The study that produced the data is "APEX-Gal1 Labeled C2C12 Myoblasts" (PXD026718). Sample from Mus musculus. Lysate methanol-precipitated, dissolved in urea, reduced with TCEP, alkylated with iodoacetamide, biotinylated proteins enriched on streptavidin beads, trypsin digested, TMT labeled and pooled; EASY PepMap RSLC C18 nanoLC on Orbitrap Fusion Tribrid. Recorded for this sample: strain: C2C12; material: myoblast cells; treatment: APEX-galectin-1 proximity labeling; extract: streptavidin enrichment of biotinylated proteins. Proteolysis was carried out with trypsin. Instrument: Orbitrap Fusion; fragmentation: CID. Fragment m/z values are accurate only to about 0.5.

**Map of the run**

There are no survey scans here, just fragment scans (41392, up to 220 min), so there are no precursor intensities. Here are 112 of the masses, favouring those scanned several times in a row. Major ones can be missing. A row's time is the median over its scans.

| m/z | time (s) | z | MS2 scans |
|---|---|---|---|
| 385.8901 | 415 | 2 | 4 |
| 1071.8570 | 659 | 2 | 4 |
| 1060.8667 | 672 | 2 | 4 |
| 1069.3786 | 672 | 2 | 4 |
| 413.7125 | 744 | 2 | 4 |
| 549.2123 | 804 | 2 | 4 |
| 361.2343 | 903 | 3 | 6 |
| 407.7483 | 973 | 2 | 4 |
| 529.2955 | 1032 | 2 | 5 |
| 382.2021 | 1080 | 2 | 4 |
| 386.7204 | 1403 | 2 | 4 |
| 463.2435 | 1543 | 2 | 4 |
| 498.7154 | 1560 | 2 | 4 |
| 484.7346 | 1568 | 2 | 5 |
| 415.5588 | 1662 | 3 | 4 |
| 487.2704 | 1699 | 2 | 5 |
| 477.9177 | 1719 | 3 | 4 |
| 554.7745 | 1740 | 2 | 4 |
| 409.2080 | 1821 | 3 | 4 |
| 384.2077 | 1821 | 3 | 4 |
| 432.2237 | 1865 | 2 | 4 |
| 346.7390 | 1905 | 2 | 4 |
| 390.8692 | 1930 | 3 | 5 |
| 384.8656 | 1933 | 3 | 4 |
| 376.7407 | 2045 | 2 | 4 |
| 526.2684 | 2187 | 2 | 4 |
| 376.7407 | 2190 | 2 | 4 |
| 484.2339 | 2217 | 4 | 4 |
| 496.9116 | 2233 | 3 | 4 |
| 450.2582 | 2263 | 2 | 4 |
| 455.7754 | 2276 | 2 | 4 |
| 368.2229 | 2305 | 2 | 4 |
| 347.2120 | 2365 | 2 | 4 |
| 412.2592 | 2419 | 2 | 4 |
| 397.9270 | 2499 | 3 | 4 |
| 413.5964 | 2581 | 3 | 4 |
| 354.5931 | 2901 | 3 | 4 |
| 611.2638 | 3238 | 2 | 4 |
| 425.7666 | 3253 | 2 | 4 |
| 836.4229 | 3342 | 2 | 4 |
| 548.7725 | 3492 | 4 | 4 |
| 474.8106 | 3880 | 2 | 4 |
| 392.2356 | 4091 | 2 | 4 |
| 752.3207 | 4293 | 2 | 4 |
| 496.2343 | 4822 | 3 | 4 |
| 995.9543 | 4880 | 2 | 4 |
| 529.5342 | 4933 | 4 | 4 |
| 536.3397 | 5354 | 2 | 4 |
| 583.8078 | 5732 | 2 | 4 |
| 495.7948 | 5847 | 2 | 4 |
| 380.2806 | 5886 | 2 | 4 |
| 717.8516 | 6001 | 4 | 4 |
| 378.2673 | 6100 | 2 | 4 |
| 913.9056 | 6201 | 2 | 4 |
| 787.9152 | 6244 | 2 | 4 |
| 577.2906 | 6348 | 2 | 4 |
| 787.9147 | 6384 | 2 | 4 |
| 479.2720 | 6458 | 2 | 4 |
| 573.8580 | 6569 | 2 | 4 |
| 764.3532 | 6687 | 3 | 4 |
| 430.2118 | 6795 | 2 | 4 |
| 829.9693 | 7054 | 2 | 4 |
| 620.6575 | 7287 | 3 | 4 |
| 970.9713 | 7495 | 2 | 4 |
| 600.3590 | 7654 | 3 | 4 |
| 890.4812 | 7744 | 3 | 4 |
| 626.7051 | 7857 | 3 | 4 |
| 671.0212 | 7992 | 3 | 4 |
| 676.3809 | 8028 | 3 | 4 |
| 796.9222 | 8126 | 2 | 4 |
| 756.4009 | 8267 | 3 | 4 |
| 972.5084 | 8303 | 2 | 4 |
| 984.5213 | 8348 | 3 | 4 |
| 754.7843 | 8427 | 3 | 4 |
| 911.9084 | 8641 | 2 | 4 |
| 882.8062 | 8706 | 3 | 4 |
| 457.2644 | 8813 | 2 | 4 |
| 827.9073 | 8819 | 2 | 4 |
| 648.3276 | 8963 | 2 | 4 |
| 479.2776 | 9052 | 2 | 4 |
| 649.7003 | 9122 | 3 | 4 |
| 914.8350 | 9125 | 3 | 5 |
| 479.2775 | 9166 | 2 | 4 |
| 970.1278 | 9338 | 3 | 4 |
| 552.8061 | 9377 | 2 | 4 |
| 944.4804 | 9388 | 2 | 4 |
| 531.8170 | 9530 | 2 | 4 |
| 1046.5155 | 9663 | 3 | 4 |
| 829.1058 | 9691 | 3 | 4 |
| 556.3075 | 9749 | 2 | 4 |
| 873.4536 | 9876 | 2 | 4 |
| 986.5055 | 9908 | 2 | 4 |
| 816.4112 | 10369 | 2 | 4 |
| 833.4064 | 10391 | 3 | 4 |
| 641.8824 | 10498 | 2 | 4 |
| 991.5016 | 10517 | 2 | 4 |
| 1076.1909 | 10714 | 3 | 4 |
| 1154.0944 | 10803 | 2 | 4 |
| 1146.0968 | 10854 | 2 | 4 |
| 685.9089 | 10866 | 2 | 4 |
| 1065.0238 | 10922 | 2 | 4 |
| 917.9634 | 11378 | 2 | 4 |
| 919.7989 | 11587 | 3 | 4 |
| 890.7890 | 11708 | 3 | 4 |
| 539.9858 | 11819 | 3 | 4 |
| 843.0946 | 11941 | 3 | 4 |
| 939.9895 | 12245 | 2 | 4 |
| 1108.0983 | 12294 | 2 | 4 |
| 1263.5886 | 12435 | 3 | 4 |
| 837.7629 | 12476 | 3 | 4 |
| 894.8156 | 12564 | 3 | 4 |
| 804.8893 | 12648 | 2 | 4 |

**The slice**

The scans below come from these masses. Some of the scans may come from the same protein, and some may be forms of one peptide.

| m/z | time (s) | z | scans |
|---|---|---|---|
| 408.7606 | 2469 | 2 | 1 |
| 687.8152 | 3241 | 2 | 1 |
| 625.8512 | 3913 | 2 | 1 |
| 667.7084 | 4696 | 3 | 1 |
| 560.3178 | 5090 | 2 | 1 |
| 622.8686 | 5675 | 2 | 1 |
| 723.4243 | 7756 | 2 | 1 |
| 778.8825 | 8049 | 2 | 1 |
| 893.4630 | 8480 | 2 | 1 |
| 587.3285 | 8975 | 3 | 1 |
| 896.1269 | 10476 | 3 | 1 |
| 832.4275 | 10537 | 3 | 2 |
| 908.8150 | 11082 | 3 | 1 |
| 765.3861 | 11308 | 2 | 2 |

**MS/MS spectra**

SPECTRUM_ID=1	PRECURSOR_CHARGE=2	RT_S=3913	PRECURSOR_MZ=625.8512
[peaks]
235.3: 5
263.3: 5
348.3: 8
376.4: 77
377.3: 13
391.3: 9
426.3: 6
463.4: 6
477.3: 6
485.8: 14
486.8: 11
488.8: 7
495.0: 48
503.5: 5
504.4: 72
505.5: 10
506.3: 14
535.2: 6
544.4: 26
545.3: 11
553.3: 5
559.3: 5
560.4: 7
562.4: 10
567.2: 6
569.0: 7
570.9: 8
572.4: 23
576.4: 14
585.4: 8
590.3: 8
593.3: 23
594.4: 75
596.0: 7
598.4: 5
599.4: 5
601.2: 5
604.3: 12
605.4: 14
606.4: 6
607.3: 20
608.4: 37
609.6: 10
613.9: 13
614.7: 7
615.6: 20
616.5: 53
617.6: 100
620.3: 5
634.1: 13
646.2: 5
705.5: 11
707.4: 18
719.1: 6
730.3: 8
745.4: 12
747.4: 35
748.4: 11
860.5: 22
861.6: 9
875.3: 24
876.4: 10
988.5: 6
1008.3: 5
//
Best hit: VYQDQLQK(tmt) [99%]
Peak identities:
235.3,a2
263.3,b2
376.4,y1
377.3,y1 13C
391.3,b3
495.0,y6^2
504.4,y2
505.5,y2 13C
506.3,b4
576.4,y7^2
616.5,precursor-18^2
730.3,b6-17
745.4,y4
747.4,b6
748.4,b6 13C
860.5,y5
861.6,y5 13C
875.3,b7
876.4,b7 13C
988.5,y6

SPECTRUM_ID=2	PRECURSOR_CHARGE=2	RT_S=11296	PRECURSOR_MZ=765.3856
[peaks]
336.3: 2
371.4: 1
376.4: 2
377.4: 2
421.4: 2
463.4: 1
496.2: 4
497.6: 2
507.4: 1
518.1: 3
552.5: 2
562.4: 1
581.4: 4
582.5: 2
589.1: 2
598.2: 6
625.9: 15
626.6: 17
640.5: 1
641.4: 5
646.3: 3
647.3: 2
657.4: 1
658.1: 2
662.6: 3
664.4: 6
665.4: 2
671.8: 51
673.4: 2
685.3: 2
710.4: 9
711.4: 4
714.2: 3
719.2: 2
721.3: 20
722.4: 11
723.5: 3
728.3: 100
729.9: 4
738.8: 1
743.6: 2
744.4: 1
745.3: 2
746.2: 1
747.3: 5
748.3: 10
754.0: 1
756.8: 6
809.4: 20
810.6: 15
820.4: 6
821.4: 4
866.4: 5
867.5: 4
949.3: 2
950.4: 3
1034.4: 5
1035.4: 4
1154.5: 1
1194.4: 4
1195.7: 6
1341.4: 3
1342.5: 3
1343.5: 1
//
Best hit: (tmt)-FGFEVGPAC(cam)FLG [99%]
Peak identities:
336.3,y3
496.2,y4
581.4,b3
582.5,b3 13C
646.3,y6-18
664.4,y6
665.4,y6 13C
710.4,b4
711.4,b4 13C
721.3,y7
722.4,y7 13C
809.4,b5
820.4,y8
821.4,y8 13C
866.4,b6
949.3,y9
1034.4,b8
1035.4,b8 13C
1194.4,b9
1341.4,b10

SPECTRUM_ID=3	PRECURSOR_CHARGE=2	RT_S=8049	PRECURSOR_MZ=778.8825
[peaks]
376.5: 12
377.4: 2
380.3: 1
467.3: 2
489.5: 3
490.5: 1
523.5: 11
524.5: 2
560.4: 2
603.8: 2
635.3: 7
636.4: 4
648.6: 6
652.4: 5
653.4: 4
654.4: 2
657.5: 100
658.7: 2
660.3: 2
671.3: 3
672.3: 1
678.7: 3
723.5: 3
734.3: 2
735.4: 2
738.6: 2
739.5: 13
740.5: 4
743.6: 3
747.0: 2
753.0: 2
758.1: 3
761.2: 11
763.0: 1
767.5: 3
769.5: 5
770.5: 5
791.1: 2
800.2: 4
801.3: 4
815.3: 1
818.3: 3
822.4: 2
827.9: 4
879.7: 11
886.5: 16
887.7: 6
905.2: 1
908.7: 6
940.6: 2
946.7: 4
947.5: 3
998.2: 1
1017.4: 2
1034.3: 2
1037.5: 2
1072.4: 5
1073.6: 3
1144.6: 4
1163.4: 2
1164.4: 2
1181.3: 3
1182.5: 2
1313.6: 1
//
Best hit: ENPGSWFSEFK(tmt) [99%]
Peak identities:
376.5,y1
377.4,y1 13C
523.5,y2
524.5,y2 13C
635.3,y3-17
636.4,y3-17 13C
652.4,y3
657.5,y9^2
671.3,b6
672.3,b6 13C
739.5,y4
740.5,y4 13C
801.3,b7-17
818.3,b7
886.5,y5
887.7,y5 13C
1034.3,b9

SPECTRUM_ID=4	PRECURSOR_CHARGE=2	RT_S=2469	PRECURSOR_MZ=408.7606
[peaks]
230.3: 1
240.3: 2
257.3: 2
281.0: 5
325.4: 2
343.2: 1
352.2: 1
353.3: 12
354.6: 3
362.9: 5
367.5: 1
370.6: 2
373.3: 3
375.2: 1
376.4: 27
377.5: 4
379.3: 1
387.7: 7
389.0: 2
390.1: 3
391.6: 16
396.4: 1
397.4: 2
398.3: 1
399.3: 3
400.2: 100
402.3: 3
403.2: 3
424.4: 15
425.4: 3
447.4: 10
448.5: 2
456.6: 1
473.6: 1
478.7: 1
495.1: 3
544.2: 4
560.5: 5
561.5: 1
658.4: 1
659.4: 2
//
Best hit: unknown

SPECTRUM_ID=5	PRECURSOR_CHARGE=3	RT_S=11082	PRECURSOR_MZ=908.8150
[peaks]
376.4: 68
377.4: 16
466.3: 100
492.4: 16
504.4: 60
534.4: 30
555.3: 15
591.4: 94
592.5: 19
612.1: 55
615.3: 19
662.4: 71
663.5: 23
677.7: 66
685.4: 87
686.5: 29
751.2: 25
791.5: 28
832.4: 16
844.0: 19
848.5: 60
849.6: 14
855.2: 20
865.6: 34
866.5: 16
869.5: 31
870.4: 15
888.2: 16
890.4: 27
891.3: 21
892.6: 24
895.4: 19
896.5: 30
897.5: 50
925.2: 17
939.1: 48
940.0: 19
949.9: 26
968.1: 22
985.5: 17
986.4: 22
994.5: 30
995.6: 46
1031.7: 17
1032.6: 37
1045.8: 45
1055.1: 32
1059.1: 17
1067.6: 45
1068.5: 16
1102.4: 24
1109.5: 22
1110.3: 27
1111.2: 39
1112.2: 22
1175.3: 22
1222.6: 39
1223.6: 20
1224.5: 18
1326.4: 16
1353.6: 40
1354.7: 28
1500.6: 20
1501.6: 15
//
Best hit: (tmt)-VEQVPIVDIMFNDFGEASQK(tmt) [99%]
Peak identities:
376.4,y1
377.4,y1 13C
504.4,y2
591.4,y3
592.5,y3 13C
662.4,y4
663.5,y4 13C
677.7,b10^2
685.4,b4
751.2,b11^2
791.5,y5
848.5,y6
849.6,y6 13C
865.6,b13^2
895.4,b6
939.1,b14^2
994.5,b7
995.6,y7
1067.6,b17^2
1109.5,b8
1111.2,b18^2
1175.3,b19^2
1222.6,b9
1223.6,b9 13C
1353.6,b10
1354.7,b10 13C

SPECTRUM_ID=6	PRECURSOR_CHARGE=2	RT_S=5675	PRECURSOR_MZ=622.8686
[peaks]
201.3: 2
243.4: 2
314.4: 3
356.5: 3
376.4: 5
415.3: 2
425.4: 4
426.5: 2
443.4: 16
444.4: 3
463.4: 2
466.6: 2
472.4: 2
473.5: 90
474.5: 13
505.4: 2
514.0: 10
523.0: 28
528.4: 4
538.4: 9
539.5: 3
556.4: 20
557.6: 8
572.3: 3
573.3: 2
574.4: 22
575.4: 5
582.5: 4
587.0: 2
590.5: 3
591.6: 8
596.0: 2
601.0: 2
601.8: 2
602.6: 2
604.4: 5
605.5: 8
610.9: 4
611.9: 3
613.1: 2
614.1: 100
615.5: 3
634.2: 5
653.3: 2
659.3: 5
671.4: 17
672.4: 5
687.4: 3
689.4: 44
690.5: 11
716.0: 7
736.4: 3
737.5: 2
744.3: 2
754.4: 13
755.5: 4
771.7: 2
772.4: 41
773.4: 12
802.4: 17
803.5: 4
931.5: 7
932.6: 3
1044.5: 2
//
Best hit: TVLEIDTPK(tmt) [99%]
Peak identities:
201.3,b2
314.4,b3
376.4,y1
425.4,b4-18
443.4,b4
444.4,b4 13C
473.5,y2
474.5,y2 13C
514.0,y7-18^2
523.0,y7^2
528.4,a5
538.4,b5-18
539.5,b5-18 13C
556.4,b5 or y3-18
574.4,y3
575.4,y3 13C
614.1,precursor-18^2
671.4,b6
689.4,y4
690.5,y4 13C
754.4,b7-18
755.5,b7-18 13C
772.4,b7
773.4,b7 13C
802.4,y5
803.5,y5 13C
931.5,y6
932.6,y6 13C

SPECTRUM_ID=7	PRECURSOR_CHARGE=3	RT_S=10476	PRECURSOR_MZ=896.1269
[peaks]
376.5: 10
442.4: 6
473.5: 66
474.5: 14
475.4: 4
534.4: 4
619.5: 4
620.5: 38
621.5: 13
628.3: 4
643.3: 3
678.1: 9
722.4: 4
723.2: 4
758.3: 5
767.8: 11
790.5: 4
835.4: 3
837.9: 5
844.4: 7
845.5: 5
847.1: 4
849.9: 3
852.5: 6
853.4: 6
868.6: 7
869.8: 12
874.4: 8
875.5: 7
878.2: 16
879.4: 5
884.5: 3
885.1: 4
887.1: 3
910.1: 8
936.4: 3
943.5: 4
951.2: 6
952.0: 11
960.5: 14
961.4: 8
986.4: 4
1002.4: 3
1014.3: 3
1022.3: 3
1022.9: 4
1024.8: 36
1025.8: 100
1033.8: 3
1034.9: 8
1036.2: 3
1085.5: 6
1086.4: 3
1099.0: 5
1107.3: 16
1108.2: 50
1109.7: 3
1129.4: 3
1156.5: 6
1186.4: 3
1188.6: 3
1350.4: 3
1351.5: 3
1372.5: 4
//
Best hit: (tmt)-GAAVDEDVVTSVADEMTFFPK(tmt) [99%]
Peak identities:
376.5,y1
473.5,y2
474.5,y2 13C
620.5,y3
621.5,y3 13C
643.3,b5
678.1,b12-18^2
722.4,b13^2
767.8,y4
868.6,y5
910.1,b16^2
960.5,b17^2
1022.9,y16^2
1085.5,b9
1086.4,b9 13C

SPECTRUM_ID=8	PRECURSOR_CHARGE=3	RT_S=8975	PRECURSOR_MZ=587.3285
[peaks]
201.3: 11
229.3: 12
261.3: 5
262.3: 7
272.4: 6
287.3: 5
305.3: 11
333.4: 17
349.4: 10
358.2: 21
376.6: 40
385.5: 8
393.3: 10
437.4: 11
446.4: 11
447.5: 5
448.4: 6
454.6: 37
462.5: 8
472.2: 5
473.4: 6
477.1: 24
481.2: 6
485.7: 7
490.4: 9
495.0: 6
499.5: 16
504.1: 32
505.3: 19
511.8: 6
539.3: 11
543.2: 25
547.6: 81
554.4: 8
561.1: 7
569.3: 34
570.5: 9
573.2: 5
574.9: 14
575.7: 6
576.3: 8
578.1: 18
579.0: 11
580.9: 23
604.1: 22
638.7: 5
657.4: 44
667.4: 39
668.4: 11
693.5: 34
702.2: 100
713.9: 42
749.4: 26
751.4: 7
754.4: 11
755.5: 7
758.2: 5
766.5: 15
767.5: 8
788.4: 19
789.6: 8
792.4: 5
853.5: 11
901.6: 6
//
Best hit: DLEPVLSVGVFNNK(tmt) [99%]
Peak identities:
201.3,a2
229.3,b2
358.2,b3
376.6,y1 or y4^2
454.6,y6^2
473.4,y2-17
490.4,y2
504.1,y7^2
547.6,y8^2
554.4,b5
604.1,y9^2
667.4,b6
668.4,b6 13C
702.2,y11^2
751.4,y4
754.4,b7
766.5,y12^2
853.5,b8

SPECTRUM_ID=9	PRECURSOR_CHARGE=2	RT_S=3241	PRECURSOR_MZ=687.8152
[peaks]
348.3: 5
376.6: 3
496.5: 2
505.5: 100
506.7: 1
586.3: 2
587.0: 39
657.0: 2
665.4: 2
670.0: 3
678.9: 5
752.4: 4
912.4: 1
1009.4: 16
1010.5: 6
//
Best hit: TTYPC(cam)SC(cam)EK(tmt) [99%]
Peak identities:
348.3,b3-18
496.5,y6-18^2
505.5,y2 or y6^2
587.0,y7^2
665.4,y3
678.9,precursor-18^2
752.4,y4
912.4,y5
1009.4,y6
1010.5,y6 13C

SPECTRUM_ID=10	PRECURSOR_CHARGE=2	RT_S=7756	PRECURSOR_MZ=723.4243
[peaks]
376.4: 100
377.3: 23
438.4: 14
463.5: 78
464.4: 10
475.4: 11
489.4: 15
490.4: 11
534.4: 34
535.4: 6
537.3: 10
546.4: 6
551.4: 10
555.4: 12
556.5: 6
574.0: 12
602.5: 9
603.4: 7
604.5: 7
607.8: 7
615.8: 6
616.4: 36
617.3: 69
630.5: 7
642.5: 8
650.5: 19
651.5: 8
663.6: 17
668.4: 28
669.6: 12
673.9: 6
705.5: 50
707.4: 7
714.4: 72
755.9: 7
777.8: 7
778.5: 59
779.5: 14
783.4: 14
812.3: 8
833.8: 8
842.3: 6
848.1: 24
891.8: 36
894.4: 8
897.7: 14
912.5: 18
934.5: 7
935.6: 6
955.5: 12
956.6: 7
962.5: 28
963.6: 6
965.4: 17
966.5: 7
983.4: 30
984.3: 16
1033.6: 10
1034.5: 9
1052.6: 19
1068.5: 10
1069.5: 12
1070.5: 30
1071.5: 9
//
Best hit: VSILAAIDEASK(tmt) [99%]
Peak identities:
376.4,y1
377.3,y1 13C
463.5,y2
464.4,y2 13C
534.4,y3
535.4,y3 13C
537.3,b6-18
555.4,b6
574.0,y9^2
630.5,y10^2
650.5,b7-18
651.5,b7-18 13C
663.6,y4
668.4,b7
669.6,b7 13C
673.9,y11^2
714.4,precursor-18^2
778.5,y5
779.5,y5 13C
783.4,b8
891.8,y6
912.5,b9
962.5,y7
963.6,y7 13C
983.4,b10
984.3,b10 13C
1033.6,y8
1052.6,b11-18
1070.5,b11
1071.5,b11 13C

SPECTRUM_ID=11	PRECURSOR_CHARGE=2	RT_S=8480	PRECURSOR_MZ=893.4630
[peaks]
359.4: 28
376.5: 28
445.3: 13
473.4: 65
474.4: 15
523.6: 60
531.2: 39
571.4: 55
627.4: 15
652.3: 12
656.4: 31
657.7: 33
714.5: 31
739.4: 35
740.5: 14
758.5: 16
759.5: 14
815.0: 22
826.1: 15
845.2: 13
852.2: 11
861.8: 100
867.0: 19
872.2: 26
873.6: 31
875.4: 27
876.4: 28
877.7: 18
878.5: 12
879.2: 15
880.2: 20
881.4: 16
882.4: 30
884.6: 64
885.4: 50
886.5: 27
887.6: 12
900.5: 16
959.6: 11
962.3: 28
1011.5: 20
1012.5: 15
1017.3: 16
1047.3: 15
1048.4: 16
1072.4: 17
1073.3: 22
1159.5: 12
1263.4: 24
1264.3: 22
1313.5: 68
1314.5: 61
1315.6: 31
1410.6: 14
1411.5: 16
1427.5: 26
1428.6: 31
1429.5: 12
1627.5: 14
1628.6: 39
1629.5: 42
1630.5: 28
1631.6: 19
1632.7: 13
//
Against scan 3, this peptide measures about 229.16 Da heavier. Shared peaks include scan 3's y1, y2, y3, y4 and y9^2. Moved by the same mass: that scan's b6 to 900.5.
Best hit: (tmt)-ENPGSWFSEFK(tmt) [99%]
Peak identities:
359.4,b1
376.5,y1
445.3,a2
473.4,b2
474.4,b2 13C
523.6,y2
627.4,b4
652.3,y3
657.7,y9^2
714.5,b5
739.4,y4
740.5,y4 13C
884.6,precursor-18^2
900.5,b6
1159.5,y7
1313.5,y9
1314.5,y9 13C
1410.6,b10

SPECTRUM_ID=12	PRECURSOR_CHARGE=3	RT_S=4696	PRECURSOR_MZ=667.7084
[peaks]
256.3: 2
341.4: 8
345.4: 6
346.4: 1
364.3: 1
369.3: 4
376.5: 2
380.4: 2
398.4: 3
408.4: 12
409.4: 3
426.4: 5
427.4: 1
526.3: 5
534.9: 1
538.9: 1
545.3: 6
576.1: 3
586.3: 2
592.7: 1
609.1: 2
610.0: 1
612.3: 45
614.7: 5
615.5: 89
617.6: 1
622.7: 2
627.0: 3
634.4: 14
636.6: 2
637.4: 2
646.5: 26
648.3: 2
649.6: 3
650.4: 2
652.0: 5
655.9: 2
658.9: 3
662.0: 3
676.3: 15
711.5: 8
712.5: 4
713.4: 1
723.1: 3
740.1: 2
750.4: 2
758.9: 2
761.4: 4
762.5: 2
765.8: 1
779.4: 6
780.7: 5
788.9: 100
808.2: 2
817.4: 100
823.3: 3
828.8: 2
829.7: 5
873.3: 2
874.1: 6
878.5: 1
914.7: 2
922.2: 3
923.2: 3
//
Best hit: TGPIGPQGAPGK(tmt)PGPDGLR [99%]
Peak identities:
256.3,b3
345.4,y3
369.3,b4
408.4,b5-18 or y10^3
426.4,b5
427.4,b5 13C
612.3,y10^2
615.5,y17^3
634.4,b7-17 or y18^3
676.3,y12^2
711.5,y7
712.5,y7 13C
723.1,b14^2
788.9,y14^2
817.4,y15^2
922.2,y17^2

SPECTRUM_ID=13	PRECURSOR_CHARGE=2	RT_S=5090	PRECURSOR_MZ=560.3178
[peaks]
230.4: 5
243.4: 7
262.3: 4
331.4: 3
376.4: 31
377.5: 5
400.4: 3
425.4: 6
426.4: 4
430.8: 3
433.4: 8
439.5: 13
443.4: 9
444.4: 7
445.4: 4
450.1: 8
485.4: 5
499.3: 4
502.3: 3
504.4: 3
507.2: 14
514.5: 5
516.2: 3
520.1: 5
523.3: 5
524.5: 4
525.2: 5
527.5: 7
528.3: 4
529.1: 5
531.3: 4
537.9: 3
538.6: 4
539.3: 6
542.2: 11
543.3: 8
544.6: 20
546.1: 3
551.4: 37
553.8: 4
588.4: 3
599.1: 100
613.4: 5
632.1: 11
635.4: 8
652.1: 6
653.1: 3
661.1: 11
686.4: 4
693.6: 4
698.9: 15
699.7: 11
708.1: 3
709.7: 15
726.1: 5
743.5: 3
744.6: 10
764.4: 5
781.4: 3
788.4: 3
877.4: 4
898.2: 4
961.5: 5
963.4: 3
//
Best hit: LEIEQMK(tmt) [95%]
Peak identities:
243.4,b2
376.4,y1
377.5,y1 13C
439.5,y5^2
485.4,b4
507.2,y2
551.4,precursor-18^2
613.4,b5
635.4,y3
744.6,b6
764.4,y4

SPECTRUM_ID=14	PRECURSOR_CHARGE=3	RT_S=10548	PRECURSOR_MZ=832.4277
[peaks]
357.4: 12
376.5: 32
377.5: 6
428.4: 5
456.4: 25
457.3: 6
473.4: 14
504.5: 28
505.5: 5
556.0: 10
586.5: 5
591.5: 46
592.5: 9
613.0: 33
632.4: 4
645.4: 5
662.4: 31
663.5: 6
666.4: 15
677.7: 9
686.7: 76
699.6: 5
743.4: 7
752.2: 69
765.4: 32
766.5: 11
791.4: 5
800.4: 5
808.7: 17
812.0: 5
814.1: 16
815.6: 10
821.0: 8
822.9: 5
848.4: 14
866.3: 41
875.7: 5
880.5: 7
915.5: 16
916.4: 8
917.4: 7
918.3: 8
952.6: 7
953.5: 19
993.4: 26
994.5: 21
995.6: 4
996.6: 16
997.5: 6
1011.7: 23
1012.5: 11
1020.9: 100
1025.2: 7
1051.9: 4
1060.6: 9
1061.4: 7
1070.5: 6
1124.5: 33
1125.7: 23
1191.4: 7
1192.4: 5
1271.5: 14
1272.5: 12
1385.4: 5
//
Relative to scan 5, this peptide measures about 229.16 Da lighter. The peaks in common include scan 5's y1, y2, y3, y4, y5 and y6. Moved by the same mass: that scan's b4 to 456.4, b6 to 666.4, b7 to 765.4, b8 to 880.5, b9 to 993.4.
Best hit: VEQVPIVDIMFNDFGEASQK(tmt) [99%]
Peak identities:
357.4,b3
376.5,y1
377.5,y1 13C
456.4,b4
457.3,b4 13C
504.5,y2
505.5,y2 13C
556.0,y8^2
591.5,y3
592.5,y3 13C
613.0,y9^2
645.4,y4-17
662.4,y4
663.5,y4 13C
666.4,b6
686.7,y10^2
752.2,y11^2
765.4,b7
766.5,b7 13C
791.4,y5
808.7,y12^2
815.6,b14-18^2
848.4,y6
866.3,y13^2
880.5,b8
915.5,y14^2
993.4,b9
996.6,b18^2
1011.7,y16-18^2
1020.9,y16^2
1060.6,b19^2
1124.5,b10
1271.5,b11
1272.5,b11 13C

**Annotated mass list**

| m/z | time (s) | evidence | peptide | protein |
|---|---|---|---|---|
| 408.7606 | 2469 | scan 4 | unassigned | - |
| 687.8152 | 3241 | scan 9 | TTYPC(cam)SC(cam)EK(tmt) | Cd82 |
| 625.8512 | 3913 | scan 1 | VYQDQLQK(tmt) | Tor1b |
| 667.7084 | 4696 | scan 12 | TGPIGPQGAPGK(tmt)PGPDGLR | Col5a1 |
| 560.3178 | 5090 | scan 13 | LEIEQMK(tmt) | Col5a1 |
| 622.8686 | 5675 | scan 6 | TVLEIDTPK(tmt) | Col5a1 |
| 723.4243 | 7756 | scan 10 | VSILAAIDEASK(tmt) | APOA1 of Bos taurus, a contaminant |
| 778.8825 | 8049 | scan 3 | ENPGSWFSEFK(tmt) | Col5a1 |
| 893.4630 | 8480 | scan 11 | (tmt)-ENPGSWFSEFK(tmt) | Col5a1 |
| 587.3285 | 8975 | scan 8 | DLEPVLSVGVFNNK(tmt) | Tor1b |
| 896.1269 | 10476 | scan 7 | (tmt)-GAAVDEDVVTSVADEMTFFPK(tmt) | Tor1b |
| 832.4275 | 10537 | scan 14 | VEQVPIVDIMFNDFGEASQK(tmt) | Col5a1 |
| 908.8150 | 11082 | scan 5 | (tmt)-VEQVPIVDIMFNDFGEASQK(tmt) | Col5a1 |
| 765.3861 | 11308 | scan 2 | (tmt)-FGFEVGPAC(cam)FLG | Col5a1 (or a close relative) |

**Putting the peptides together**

- Scans 1, 7 and 8: 3 peptides of Torsin-1B (Tor1b, Q9ER41). These scans cover residues 153-160, 242-255 and 296-316 of its 336 residues.
- Scans 2, 3, 5, 6, 11, 12, 13 and 14: 6 peptides of Collagen alpha-1(V) chain (Col5a1, O88207). These scans cover residues 1422-1440, 1620-1626, 1698-1708 and 1798-1838 of its 1838 residues. 1 of the peptides could also come from a close relative.